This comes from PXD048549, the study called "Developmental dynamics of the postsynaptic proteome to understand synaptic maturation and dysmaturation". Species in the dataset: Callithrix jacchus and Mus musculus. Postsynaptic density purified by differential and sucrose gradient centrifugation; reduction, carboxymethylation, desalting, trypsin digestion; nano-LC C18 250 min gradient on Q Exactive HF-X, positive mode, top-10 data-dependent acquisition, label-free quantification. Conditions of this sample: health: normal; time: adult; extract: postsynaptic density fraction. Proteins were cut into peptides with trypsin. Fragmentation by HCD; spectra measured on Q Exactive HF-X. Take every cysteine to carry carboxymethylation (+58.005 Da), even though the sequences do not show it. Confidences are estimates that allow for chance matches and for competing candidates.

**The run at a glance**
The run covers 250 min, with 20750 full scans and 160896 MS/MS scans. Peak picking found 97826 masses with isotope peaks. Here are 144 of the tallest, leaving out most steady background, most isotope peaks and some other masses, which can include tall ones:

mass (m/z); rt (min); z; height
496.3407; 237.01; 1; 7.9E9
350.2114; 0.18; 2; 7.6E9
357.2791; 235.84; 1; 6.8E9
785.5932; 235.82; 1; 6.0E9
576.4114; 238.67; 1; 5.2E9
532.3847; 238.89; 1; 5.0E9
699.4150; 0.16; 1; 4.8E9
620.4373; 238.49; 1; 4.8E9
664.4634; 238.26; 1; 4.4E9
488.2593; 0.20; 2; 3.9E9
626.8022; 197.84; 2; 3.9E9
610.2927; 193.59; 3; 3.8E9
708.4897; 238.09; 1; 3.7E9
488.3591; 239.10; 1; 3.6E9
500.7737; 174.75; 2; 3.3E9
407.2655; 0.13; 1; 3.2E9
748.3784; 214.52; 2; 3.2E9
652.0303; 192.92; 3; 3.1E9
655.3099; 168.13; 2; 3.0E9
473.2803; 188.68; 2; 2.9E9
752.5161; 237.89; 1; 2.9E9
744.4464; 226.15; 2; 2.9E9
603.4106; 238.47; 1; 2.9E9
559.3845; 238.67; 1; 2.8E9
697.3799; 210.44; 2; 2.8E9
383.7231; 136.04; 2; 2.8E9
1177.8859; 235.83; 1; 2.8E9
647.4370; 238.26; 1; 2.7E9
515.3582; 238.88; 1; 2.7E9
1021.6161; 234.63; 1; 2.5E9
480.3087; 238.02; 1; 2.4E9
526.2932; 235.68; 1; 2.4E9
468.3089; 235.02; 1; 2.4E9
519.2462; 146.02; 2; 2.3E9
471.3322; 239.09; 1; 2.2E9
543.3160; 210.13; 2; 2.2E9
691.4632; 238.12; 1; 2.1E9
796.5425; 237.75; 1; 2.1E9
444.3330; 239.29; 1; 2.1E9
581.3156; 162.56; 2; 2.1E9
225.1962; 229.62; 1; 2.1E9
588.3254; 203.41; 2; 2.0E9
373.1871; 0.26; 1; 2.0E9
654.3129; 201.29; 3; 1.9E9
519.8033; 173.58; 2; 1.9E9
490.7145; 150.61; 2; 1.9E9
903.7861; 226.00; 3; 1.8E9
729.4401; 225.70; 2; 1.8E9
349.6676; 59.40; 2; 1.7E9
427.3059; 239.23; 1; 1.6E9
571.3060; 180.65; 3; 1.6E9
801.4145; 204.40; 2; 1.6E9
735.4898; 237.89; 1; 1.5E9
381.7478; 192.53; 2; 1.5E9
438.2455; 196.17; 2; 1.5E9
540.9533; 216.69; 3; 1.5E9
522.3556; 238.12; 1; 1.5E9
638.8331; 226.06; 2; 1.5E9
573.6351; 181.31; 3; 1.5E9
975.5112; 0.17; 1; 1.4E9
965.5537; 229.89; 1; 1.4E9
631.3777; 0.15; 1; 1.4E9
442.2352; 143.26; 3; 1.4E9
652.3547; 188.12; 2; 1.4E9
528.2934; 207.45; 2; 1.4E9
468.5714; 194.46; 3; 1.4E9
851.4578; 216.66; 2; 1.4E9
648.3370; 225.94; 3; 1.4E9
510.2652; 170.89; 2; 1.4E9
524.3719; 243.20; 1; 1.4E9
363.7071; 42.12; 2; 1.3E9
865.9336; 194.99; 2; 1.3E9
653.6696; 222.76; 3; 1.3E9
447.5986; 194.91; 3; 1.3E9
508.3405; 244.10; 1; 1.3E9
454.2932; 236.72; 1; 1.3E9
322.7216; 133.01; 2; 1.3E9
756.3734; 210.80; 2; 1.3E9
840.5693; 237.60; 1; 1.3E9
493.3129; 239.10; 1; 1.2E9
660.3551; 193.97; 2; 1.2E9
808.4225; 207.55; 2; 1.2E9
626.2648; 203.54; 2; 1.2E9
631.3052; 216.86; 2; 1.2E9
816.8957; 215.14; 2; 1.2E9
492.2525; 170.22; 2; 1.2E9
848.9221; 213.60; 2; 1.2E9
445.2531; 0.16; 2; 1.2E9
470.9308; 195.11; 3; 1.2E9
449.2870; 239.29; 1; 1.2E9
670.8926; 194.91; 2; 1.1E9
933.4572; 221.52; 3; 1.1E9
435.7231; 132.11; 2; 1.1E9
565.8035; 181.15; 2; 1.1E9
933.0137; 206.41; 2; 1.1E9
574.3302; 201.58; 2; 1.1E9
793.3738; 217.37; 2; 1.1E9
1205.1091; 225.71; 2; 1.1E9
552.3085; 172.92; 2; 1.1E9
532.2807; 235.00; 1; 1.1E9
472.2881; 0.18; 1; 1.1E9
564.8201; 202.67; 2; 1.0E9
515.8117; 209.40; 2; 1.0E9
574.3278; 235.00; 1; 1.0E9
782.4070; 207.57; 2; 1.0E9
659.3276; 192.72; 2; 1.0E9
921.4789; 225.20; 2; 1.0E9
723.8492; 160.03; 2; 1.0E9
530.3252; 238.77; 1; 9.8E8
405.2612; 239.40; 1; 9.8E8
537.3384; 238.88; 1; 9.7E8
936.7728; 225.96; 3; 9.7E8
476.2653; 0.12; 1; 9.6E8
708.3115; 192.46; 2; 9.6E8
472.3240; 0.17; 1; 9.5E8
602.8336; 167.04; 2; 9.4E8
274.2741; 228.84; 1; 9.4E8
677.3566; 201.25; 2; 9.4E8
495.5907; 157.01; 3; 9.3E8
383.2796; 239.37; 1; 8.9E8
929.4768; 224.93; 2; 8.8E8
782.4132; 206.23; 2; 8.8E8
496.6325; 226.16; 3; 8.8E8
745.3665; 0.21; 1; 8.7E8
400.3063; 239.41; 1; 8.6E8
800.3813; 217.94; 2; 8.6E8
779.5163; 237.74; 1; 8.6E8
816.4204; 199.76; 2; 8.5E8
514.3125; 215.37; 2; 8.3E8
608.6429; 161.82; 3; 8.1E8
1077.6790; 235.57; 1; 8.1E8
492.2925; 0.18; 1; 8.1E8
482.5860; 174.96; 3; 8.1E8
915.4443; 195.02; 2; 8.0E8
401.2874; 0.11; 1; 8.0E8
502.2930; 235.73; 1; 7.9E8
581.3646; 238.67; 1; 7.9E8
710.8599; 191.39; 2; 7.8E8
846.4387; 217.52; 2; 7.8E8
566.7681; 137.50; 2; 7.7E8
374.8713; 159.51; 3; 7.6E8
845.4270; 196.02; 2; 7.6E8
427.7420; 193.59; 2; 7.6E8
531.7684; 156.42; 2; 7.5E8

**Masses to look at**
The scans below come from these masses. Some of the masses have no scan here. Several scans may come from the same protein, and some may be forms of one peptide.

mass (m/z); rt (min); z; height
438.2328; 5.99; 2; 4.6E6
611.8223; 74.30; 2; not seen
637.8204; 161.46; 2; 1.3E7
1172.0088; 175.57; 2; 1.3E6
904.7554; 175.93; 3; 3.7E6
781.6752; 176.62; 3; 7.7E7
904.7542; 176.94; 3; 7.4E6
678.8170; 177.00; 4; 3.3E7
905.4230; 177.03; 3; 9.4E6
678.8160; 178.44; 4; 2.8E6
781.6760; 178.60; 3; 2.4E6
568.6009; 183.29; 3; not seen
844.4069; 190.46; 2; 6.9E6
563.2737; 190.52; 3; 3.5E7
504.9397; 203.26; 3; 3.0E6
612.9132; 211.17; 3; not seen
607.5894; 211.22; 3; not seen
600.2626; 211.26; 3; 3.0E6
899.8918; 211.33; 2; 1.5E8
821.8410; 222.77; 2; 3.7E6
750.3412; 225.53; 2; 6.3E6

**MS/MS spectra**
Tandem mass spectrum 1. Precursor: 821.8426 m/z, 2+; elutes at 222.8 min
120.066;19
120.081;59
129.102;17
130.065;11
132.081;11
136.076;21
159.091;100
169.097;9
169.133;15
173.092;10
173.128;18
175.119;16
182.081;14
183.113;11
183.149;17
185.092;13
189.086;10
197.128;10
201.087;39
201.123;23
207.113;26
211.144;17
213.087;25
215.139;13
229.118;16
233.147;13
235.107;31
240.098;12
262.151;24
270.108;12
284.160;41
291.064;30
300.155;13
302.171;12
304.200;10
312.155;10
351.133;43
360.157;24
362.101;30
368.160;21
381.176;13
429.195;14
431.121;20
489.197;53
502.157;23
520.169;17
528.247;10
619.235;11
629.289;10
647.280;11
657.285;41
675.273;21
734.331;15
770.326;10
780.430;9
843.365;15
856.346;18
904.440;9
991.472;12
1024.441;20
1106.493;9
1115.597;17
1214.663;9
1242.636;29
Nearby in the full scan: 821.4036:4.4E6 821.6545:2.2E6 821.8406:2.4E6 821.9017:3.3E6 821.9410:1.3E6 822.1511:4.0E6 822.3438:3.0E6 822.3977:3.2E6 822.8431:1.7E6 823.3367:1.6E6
Peak labels:
182.08  y1 +Y
368.16  y2 +W
856.35  y6
1024.44  y8 +PA
291.06  b2 +CE
362.10  b3 +A
520.17  b5 +SA
619.24  b6 +V
431.12  b4-H2O
502.16  b5-H2O
360.16  int(PDF)
381.18  int(PAPD)
489.20  int(PDFE)
528.25  int(PAPDF)
657.29  int(PAPDFE)
675.27  int(PDFEW)
120.08  Imm-F
136.08  Imm-Y
159.09  Imm-W
Sequence: CEASAVPAPDFEWY
Probability correct: 99%
Protein: Limbic system associated membrane protein (LSAMP, F7A360)

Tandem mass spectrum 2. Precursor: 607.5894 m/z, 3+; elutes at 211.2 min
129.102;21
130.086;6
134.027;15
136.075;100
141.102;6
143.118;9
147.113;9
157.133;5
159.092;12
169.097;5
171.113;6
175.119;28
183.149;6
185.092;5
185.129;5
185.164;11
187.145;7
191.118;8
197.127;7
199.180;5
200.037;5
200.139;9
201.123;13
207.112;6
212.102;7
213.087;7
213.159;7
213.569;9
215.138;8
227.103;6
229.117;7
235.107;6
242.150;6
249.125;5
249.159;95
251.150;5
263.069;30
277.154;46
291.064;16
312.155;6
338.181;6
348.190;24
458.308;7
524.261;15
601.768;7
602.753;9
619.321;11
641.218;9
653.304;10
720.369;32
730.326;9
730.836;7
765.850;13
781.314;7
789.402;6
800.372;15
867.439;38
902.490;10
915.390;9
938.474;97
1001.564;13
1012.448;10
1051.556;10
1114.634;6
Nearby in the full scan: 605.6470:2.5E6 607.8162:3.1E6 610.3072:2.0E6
Peak labels: no ion series assigned
Sequence: unidentified

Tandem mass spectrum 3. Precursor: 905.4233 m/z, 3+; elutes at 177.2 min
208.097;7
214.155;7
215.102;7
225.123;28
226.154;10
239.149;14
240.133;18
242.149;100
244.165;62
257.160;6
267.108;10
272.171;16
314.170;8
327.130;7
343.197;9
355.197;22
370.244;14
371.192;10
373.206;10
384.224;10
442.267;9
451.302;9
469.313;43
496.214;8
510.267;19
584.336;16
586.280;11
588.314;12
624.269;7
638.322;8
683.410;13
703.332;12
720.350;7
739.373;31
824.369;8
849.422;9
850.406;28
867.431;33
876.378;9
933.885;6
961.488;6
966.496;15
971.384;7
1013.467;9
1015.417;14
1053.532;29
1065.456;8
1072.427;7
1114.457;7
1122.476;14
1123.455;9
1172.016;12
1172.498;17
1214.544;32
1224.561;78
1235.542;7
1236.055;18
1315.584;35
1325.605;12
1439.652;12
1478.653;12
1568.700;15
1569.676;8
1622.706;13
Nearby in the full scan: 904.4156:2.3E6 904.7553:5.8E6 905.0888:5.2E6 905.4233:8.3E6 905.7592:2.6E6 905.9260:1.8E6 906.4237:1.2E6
Peak labels:
244.17  y2 +PK
373.21  y3 +E
510.27  y4 +H
638.32  y5 +Q
739.37  y6 +T
867.43  y7 +Q
966.50  y8 +V
1053.53  y9 +S
1214.54  y10 +C
1315.58  y11 +T
1478.65  y12 +Y
1622.71  y14 +GS
876.38  y15++ +E
933.89  y16++ +D
1015.42  y17++ +Y
1122.48  y19++ +DV
1172.02  y20++ +V
1236.06  y21++ +K
824.37  y21+++
242.15  b2 +IQ
370.24  b3 +K
469.31  b4 +V
584.34  b5 +D
683.41  b6 +V
961.49  b8 +YD
355.20  y3-H2O
849.42  y7-H2O
850.41  y7-NH3
225.12  b2-NH3
451.30  b4-H2O
226.15  b4-H2O++
214.16  a2
215.10  int(VD)
257.16  int(QK)
267.11  int(HE)
314.17  int(VDV)
343.20  int(KVD)
442.27  int(KVDV)
496.21  int(TQHE)
Sequence: IQKVDVYDEGSYTCSVQTQHEPK selected as M+2
Probability correct: 99%
Protein: Limbic system associated membrane protein (LSAMP, F7A360)

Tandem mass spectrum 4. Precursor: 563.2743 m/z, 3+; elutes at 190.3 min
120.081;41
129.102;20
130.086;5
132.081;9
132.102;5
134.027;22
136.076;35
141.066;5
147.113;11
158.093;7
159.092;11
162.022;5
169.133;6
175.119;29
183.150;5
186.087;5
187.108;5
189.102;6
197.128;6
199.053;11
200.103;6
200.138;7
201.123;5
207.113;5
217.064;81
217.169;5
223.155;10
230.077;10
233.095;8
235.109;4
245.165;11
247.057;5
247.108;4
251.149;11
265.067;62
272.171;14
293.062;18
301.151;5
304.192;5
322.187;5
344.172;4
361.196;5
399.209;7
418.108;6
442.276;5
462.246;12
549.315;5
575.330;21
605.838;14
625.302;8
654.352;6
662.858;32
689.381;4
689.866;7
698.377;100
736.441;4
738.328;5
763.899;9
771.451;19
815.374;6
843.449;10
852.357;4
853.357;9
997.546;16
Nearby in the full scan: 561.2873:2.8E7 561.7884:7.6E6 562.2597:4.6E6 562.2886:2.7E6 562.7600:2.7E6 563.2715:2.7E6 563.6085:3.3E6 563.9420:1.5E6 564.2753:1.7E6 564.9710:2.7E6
Peak labels:
175.12  y1 +R
361.20  y2 +W
462.25  y3 +T
575.33  y4 +I
771.45  y6 +PV
997.55  y8 +PE
605.84  y10++ +GR
662.86  y11++ +N
698.38  y12++ +A
763.90  y13++ +M
293.06  b2 +CM
158.09  y1-NH3
344.17  y2-NH3
654.35  y11-NH3++
689.87  y12-NH3++
134.03  a1
265.07  a2
169.13  int(PV-CO)
186.09  int(AN)
197.13  int(PV)
399.21  int(ANGR)
159.09  Imm-W
Sequence: CMANGRPEPVITWR
Probability correct: 99%
Protein: Limbic system associated membrane protein (LSAMP, F7A360)

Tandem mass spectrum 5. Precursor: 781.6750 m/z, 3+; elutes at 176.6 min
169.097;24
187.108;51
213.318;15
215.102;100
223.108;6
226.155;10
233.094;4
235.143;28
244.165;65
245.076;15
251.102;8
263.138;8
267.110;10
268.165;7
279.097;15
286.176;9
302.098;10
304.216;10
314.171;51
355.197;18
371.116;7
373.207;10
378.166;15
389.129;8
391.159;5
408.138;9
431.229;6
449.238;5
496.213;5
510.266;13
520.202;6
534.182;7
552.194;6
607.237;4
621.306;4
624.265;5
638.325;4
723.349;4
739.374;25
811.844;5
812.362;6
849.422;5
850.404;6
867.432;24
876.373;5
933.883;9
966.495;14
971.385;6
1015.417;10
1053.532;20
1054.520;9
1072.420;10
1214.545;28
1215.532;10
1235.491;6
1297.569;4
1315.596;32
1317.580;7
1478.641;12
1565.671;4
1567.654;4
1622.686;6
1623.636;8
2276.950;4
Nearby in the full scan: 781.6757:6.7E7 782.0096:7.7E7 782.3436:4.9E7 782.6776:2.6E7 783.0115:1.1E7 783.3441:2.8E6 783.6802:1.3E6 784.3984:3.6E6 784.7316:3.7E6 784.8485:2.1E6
Peak labels:
244.17  y2 +PK
373.21  y3 +E
187.11  y3++
510.27  y4 +H
638.33  y5 +Q
739.37  y6 +T
867.43  y7 +Q
966.50  y8 +V
1053.53  y9 +S
1214.55  y10 +C
1315.60  y11 +T
1478.64  y12 +Y
1565.67  y13 +S
1622.69  y14 +G
811.84  y14++
876.37  y15++ +E
933.88  y16++ +D
1015.42  y17++ +Y
215.10  b2 +VD
314.17  b3 +V
226.16  y2-H2O
355.20  y3-H2O
621.31  y5-NH3
849.42  y7-H2O
850.40  y7-NH3
1297.57  y11-H2O
286.18  a3
223.11  int(SY-CO)
235.14  int(VY-CO)
245.08  int(DE)
251.10  int(SY)
263.14  int(VY)
267.11  int(HE)
279.10  int(YD)
302.10  int(DEG)
378.17  int(DVY)
389.13  int(DEGS)
408.14  int(YDE)
496.21  int(TQHE)
Sequence: VDVYDEGSYTCSVQTQHEPK
Probability correct: 99%
Protein: Limbic system associated membrane protein (LSAMP, F7A360)

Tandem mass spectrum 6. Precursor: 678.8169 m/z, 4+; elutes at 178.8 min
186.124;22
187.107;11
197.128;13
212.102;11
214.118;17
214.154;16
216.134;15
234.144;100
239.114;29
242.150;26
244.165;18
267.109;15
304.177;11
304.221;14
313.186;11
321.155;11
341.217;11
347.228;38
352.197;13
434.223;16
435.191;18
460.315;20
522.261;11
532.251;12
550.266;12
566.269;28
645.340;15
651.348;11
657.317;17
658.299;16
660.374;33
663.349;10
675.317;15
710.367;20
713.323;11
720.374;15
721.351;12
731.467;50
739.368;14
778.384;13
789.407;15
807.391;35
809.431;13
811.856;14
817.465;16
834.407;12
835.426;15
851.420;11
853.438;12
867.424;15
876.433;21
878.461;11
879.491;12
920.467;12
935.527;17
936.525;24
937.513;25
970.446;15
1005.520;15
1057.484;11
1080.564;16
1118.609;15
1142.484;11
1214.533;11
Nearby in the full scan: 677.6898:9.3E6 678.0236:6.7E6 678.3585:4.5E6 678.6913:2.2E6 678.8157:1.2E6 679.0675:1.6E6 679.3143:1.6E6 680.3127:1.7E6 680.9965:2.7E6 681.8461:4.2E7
Compared with scan 5, this peptide measures about 369.24 Da heavier. Recurring here: that scan's y2, y3++, y6, y7, y10 and y14++.
Peak labels:
244.17  y2 +PK
187.11  y3++ +E
739.37  y6 +TQH
867.42  y7 +Q
434.22  y7++
1214.53  y10 +CSV
658.30  y11++ +T
811.86  y14++ +GSY
242.15  b2 +IQ
721.35  y6-H2O
214.15  a2
Sequence: IQKVDVYDEGSYTCSVQTQHEPK
Probability correct: 90%
Protein: Limbic system associated membrane protein (LSAMP, F7A360)

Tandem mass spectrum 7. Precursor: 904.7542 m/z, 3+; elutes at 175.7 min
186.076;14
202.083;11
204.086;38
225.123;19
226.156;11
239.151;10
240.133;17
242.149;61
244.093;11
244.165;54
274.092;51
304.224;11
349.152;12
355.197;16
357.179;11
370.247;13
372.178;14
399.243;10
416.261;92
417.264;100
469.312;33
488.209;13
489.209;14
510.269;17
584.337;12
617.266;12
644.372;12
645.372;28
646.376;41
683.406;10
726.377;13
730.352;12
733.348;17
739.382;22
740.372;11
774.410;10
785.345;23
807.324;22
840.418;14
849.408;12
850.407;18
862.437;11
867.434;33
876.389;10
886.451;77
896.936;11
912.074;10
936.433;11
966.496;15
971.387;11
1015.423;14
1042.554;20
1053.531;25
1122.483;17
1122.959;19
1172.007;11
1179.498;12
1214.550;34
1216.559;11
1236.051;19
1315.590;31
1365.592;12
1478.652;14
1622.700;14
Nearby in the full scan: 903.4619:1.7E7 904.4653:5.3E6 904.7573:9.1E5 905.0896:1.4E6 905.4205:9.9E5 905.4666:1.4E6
The same neutral mass as scan 6, at another charge, but 3 min earlier. Recurring here: scan 6's b2, y2, y6, y7 and y10.
Peak labels:
244.17  y2 +PK
510.27  y4 +HE
739.38  y6 +TQ
867.43  y7 +Q
966.50  y8 +V
1053.53  y9 +S
1214.55  y10 +C
1315.59  y11 +T
1478.65  y12 +Y
1622.70  y14 +GS
876.39  y15++ +E
1015.42  y17++ +YD
1122.48  y19++ +DV
1172.01  y20++ +V
1236.05  y21++ +K
242.15  b2 +IQ
370.25  b3 +K
469.31  b4 +V
584.34  b5 +D
683.41  b6 +V
355.20  y3-H2O
849.41  y7-H2O
850.41  y7-NH3
225.12  b2-NH3
226.16  b4-H2O++
Sequence: IQKVDVYDEGSYTCSVQTQHEPK
Probability correct: 99%
Protein: Limbic system associated membrane protein (LSAMP, F7A360)

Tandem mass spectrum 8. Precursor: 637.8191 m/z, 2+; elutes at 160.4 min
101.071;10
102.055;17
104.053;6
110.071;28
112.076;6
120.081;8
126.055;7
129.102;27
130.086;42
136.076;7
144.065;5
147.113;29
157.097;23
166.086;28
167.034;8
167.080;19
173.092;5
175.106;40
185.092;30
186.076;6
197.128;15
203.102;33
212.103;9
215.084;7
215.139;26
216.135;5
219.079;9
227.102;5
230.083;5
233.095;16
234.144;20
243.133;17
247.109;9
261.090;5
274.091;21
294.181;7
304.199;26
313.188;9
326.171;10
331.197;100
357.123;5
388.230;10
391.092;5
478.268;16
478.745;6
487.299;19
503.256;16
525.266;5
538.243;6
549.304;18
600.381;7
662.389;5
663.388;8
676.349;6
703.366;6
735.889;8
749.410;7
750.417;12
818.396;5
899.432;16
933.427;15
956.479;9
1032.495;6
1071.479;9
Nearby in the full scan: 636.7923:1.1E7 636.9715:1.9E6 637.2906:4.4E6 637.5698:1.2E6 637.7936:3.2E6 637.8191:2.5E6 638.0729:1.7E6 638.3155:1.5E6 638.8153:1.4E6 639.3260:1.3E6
Peak labels:
388.23  y3 +NVR
503.26  y4 +N(+0.98)
703.37  y6 +SI
818.40  y7 +D
933.43  y8 +D
1032.50  y9 +V
243.13  b2 +EL
102.06  a1
215.14  a2
Sequence: ELVDDSIN(+0.98)NVR
Probability correct: 80%
Protein: Protein-L-isoaspartate O-methyltransferase (PCMT1, A0A8J8XFP4), if the peptide is right

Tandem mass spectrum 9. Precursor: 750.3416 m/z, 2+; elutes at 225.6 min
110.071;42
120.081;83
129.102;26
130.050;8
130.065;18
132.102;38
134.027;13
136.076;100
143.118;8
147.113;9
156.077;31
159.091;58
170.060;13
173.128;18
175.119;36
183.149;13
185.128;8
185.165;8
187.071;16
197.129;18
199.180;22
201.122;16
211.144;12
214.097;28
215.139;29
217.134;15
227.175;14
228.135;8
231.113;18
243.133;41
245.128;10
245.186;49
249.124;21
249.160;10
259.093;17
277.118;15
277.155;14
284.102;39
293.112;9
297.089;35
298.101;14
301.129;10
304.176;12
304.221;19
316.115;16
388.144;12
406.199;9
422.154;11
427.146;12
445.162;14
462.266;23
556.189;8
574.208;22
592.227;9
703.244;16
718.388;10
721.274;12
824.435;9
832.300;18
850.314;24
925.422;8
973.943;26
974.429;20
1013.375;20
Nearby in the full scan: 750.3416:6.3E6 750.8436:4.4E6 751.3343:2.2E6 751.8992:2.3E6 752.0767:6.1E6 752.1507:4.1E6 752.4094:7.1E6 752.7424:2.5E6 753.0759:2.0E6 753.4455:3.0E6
Peak labels:
132.10  y1 +L
245.19  y2 +I
277.12  b2 +EF
592.23  b5 +EGE
721.27  b6 +E
850.31  b7 +E
1013.38  b8 +Y
227.18  y2-H2O
388.14  b3-H2O
574.21  b5-H2O
832.30  b7-H2O
249.12  a2
298.10  int(EGE-H2O)
316.12  int(EGE)
406.20  int(EYL)
422.15  int(EEY)
120.08  Imm-F
136.08  Imm-Y
Sequence: EFEGEEEYLEIL
Probability correct: 99%
Protein: Limbic system associated membrane protein (LSAMP, F7A360)

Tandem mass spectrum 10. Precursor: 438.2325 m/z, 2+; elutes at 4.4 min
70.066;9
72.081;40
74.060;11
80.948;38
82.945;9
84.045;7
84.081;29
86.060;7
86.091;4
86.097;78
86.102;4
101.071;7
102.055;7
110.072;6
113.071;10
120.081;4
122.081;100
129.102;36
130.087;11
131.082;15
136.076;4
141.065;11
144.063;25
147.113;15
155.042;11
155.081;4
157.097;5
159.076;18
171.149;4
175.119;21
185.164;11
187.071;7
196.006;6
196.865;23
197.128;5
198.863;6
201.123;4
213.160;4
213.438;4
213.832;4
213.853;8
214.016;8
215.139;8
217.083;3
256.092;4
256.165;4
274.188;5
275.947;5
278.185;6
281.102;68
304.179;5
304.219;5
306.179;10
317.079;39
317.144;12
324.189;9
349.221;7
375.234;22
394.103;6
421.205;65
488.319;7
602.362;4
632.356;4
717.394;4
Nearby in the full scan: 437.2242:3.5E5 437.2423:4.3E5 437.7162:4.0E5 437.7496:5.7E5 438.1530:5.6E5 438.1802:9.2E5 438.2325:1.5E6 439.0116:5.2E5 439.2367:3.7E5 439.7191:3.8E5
Peak labels:
175.12  y1 +R
274.19  y2 +V
375.23  y3 +T
488.32  y4 +I
602.36  y5 +N
717.39  y6 +D
159.08  b2 +GT
141.07  b2-H2O
256.09  b3-H2O
131.08  a2
72.08  Imm-V
74.06  Imm-T
86.10  Imm-L/I
Sequence: GTDNITVR
Probability correct: 99%
Protein: Limbic system associated membrane protein (LSAMP, F7A360)

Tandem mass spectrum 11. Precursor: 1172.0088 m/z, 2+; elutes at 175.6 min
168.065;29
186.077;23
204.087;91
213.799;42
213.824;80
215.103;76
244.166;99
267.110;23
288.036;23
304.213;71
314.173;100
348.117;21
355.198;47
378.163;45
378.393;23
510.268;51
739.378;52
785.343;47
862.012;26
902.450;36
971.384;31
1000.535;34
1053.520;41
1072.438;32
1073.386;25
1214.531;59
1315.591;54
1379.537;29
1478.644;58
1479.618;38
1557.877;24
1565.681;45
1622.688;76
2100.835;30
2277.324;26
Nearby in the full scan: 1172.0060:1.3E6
The same neutral mass as scan 5, in a different charge state. Shared peaks include scan 5's y4, y6, y9, y10, y11, y12, y13 and y14.
Peak labels:
244.17  y2 +PK
510.27  y4 +HE
739.38  y6 +TQ
1053.52  y9 +SVQ
1214.53  y10 +C
1315.59  y11 +T
1478.64  y12 +Y
1565.68  y13 +S
1622.69  y14 +G
215.10  b2 +VD
314.17  b3 +V
355.20  y3-H2O
267.11  int(HE)
378.16  int(DVY)
Sequence: VDVYDEGSYTCSVQTQHEPK
Probability correct: 99%
Protein: Limbic system associated membrane protein (LSAMP, F7A360)

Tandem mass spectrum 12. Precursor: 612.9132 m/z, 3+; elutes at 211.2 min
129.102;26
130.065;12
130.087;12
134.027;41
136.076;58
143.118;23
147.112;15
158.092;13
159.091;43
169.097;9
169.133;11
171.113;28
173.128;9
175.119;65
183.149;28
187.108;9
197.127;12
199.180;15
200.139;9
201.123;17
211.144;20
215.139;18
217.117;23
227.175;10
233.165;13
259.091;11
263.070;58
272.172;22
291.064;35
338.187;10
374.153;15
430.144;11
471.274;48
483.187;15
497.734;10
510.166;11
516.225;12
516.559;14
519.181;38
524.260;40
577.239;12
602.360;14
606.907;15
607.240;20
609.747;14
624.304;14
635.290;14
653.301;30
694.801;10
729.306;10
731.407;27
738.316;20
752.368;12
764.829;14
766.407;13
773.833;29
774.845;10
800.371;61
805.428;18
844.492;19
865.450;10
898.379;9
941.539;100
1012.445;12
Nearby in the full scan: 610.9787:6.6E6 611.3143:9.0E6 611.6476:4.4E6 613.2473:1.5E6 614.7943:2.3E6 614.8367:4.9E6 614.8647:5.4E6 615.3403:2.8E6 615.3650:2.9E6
Peak labels:
175.12  y1 +R
524.26  y3 +WY
653.30  y4 +E
800.37  y5 +F
609.75  y9++
694.80  y11++ +AV
738.32  y12++ +S
773.83  y13++ +A
516.23  y13+++
291.06  b2 +CE
158.09  y1-NH3
635.29  y4-H2O
729.31  y12-H2O++
764.83  y13-H2O++
134.03  a1
263.07  a2
606.91  p-H2O+++
607.24  p-NH3+++
143.12  int(AV-CO)
169.10  int(PA)
169.13  int(VP-CO)
171.11  int(AV)
197.13  int(VP)
136.08  Imm-Y
159.09  Imm-W
516.56  y13+++ iso1
Sequence: CEASAVPAPDFEWYR, carrying a calcium ion in place of two protons (+37.947 Da) at an undetermined site
Probability correct: 90%
Protein: Limbic system associated membrane protein (LSAMP, F7A360)

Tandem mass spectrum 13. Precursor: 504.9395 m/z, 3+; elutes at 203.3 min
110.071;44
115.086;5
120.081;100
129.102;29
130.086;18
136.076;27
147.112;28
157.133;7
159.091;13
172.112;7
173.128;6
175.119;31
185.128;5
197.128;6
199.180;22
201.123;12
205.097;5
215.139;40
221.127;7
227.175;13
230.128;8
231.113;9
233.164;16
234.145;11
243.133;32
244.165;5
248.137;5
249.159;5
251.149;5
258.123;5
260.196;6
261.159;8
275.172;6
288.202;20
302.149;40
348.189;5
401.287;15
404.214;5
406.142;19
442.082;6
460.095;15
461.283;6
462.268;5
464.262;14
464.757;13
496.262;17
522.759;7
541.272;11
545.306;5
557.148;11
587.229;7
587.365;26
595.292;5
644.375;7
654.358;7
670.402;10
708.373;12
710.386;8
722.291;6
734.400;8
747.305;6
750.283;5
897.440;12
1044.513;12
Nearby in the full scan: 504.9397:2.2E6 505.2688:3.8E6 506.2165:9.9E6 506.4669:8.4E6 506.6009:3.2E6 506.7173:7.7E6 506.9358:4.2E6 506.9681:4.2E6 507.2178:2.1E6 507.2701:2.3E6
Peak labels:
147.11  y1 +K
275.17  y3 +GA
404.21  y4 +E
541.27  y5 +H
654.36  y6 +L
897.44  y8 +DQ
1044.51  y9 +F
522.76  y9++
243.13  b2 +LE
129.10  y1-H2O
130.09  y1-NH3
201.12  y2-NH3
215.14  a2
110.07  Imm-H
120.08  Imm-F
Sequence: LELLFDQLHEGAK
Probability correct: 99%
Protein: Protein-L-isoaspartate O-methyltransferase (PCMT1, A0A8J8XFP4)

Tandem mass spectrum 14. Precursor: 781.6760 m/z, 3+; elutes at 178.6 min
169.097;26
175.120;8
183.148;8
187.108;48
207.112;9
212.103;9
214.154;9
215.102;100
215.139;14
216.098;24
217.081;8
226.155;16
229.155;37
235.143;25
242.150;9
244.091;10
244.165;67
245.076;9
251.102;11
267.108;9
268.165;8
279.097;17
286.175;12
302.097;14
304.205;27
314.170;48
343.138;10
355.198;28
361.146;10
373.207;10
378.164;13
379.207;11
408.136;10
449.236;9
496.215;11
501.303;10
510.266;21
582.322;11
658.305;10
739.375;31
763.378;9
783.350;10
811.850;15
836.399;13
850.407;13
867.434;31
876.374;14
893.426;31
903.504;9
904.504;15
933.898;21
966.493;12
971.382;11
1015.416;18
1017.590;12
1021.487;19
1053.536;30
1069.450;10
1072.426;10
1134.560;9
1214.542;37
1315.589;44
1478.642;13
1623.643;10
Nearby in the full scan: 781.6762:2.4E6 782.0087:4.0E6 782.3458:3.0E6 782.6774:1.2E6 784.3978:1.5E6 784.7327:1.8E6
Same precursor as scan 5, but 2 min later. The peaks in common include scan 5's y9, y10, y11, y12, y14++, y15++, y16++ and y17++.
Peak labels:
244.17  y2 +PK
373.21  y3 +E
187.11  y3++
510.27  y4 +H
739.38  y6 +TQ
867.43  y7 +Q
966.49  y8 +V
1053.54  y9 +S
1214.54  y10 +C
1315.59  y11 +T
658.31  y11++
1478.64  y12 +Y
783.35  y13++ +S
811.85  y14++ +G
876.37  y15++ +E
933.90  y16++ +D
1015.42  y17++ +Y
215.10  b2 +VD
314.17  b3 +V
226.16  y2-H2O
355.20  y3-H2O
850.41  y7-NH3
286.18  a3
217.08  int(DE-CO)
245.08  int(DE)
251.10  int(SY)
267.11  int(HE)
279.10  int(YD)
302.10  int(DEG)
378.16  int(DVY)
408.14  int(YDE)
496.22  int(TQHE)
Sequence: VDVYDEGSYTCSVQTQHEPK
Probability correct: 99%
Protein: Limbic system associated membrane protein (LSAMP, F7A360)

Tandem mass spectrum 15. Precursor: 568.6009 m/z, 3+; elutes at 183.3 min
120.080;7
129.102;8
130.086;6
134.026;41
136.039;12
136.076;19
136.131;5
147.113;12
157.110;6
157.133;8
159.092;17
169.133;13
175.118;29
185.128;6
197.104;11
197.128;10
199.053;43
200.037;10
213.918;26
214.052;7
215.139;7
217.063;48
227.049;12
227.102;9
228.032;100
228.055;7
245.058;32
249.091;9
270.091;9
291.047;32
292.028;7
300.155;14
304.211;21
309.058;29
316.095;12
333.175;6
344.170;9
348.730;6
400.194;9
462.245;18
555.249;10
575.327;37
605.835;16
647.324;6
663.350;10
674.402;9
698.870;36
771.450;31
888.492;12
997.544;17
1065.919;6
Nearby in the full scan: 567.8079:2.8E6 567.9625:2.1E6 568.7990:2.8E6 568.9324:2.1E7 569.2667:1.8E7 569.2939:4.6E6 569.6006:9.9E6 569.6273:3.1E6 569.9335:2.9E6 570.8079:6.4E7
Compared with scan 4, this peptide measures about 15.98 Da heavier. The peaks in common include that scan's y1, y3, y4, y6, y8 and y10++.
Peak labels:
175.12  y1 +R
462.25  y3 +TW
575.33  y4 +I
674.40  y5 +V
771.45  y6 +P
997.54  y8 +PE
605.84  y10++ +GR
309.06  b2 +CM(+15.99)
157.11  y1-H2O
344.17  y2-NH3
245.06  b2-CH4SO
291.05  b2-H2O
316.10  b3-CH4SO
134.03  a1
159.09  Imm-W
Sequence: CM(+15.99)ANGRPEPVITWR
Probability correct: 90%
Protein: Limbic system associated membrane protein (LSAMP, F7A360)

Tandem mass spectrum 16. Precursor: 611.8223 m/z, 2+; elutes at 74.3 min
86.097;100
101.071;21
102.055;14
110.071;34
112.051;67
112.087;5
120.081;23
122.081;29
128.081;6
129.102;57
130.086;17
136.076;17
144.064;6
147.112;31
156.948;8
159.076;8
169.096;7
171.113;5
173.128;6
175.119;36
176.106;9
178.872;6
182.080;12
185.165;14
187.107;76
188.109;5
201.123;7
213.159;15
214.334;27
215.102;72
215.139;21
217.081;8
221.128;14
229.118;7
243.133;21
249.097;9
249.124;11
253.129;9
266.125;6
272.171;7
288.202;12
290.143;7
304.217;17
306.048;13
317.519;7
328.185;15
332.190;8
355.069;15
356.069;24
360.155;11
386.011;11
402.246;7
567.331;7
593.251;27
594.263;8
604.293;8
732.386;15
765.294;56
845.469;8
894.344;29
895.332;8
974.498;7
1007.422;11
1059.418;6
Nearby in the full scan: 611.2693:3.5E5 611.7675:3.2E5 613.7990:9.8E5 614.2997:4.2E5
Peak labels: no ion series assigned
Sequence: unknown

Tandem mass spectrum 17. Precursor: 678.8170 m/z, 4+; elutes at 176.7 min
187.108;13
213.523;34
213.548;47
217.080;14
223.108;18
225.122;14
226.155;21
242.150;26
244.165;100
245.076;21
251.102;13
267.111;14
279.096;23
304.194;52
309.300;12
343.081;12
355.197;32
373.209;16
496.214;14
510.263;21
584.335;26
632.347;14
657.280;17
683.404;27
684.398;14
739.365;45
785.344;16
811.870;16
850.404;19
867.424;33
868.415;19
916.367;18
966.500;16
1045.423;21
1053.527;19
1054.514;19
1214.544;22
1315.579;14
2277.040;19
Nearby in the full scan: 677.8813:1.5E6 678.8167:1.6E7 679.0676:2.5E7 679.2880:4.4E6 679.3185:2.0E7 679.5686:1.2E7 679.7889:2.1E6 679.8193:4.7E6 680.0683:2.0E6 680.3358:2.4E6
Same precursor as scan 6, but 2 min earlier. The peaks in common include scan 6's b2, y2, y3++, y6, y7, y10 and y14++.
Peak labels:
244.17  y2 +PK
373.21  y3 +E
187.11  y3++
510.26  y4 +H
739.37  y6 +TQ
867.42  y7 +Q
966.50  y8 +V
1053.53  y9 +S
1214.54  y10 +C
1315.58  y11 +T
811.87  y14++ +GSY
242.15  b2 +IQ
584.34  b5 +KVD
683.40  b6 +V
355.20  y3-H2O
850.40  y7-NH3
225.12  b2-NH3
226.16  b4-H2O++
217.08  int(DE-CO)
223.11  int(SY-CO)
245.08  int(DE)
251.10  int(SY)
279.10  int(YD)
496.21  int(TQHE)
Sequence: IQKVDVYDEGSYTCSVQTQHEPK
Probability correct: 99%
Protein: Limbic system associated membrane protein (LSAMP, F7A360)

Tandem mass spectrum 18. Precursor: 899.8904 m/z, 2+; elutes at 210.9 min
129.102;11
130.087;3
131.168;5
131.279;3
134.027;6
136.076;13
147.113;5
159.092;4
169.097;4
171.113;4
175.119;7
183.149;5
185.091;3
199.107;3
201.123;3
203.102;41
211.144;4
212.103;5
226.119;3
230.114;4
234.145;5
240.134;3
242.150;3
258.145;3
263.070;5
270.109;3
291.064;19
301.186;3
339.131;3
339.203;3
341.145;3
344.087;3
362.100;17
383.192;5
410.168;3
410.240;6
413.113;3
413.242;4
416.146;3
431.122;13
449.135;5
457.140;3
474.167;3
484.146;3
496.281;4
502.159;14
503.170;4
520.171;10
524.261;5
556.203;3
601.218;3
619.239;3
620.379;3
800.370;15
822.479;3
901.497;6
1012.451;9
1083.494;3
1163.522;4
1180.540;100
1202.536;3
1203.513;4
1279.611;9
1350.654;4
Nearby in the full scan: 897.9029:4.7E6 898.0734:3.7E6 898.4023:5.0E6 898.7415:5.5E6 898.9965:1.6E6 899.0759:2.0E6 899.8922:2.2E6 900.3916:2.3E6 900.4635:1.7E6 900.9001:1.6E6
Relative to scan 12, the neutral mass is about 37.95 Da lighter. Recurring here: that scan's b2, y1, y3 and y5.
Peak labels:
175.12  y1 +R
524.26  y3 +WY
800.37  y5 +FE
1012.45  y7 +PD
1083.49  y8 +A
1180.54  y9 +P
1279.61  y10 +V
1350.65  y11 +A
291.06  b2 +CE
362.10  b3 +A
449.14  b4 +S
520.17  b5 +A
619.24  b6 +V
1163.52  y9-NH3
344.09  b3-H2O
431.12  b4-H2O
502.16  b5-H2O
134.03  a1
263.07  a2
169.10  int(PA)
171.11  int(AV)
212.10  int(ASA-H2O)
230.11  int(ASA)
240.13  int(SAV-H2O)
258.15  int(SAV)
339.20  int(AVPA)
136.08  Imm-Y
159.09  Imm-W
Sequence: CEASAVPAPDFEWYR
Probability correct: 99%
Protein: Limbic system associated membrane protein (LSAMP, F7A360)

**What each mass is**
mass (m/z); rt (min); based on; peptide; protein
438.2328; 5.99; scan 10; GTDNITVR; LSAMP
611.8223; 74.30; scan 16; unassigned; -
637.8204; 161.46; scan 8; ELVDDSIN(+0.98)NVR (uncertain); PCMT1, if the peptide is right
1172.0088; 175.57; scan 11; VDVYDEGSYTCSVQTQHEPK; LSAMP
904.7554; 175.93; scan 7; IQKVDVYDEGSYTCSVQTQHEPK; LSAMP
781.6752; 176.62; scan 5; VDVYDEGSYTCSVQTQHEPK; LSAMP
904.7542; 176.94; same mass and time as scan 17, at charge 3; IQKVDVYDEGSYTCSVQTQHEPK; LSAMP
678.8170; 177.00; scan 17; IQKVDVYDEGSYTCSVQTQHEPK; LSAMP
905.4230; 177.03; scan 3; IQKVDVYDEGSYTCSVQTQHEPK selected as M+2; LSAMP
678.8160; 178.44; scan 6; IQKVDVYDEGSYTCSVQTQHEPK; LSAMP
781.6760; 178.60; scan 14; VDVYDEGSYTCSVQTQHEPK; LSAMP
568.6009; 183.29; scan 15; CM(+15.99)ANGRPEPVITWR; LSAMP
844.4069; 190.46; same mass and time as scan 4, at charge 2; CMANGRPEPVITWR; LSAMP
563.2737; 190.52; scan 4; CMANGRPEPVITWR; LSAMP
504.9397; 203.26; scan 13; LELLFDQLHEGAK; PCMT1
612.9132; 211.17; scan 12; CEASAVPAPDFEWYR with a calcium ion in place of two protons (+37.947 Da) (unlocalised); LSAMP
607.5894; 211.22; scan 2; unassigned; -
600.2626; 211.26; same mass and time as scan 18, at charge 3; CEASAVPAPDFEWYR; LSAMP
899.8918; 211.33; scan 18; CEASAVPAPDFEWYR; LSAMP
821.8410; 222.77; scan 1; CEASAVPAPDFEWY; LSAMP
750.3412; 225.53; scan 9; EFEGEEEYLEIL; LSAMP

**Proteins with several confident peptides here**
- Scans 1, 3, 4, 5, 6, 7, 9, 10, 11, 12, 14, 15, 17 and 18: 7 peptides of Limbic system associated membrane protein (LSAMP, F7A360). These scans cover residues 21-28, 82-104, 137-150, 158-169 and 223-237 of its 345 residues.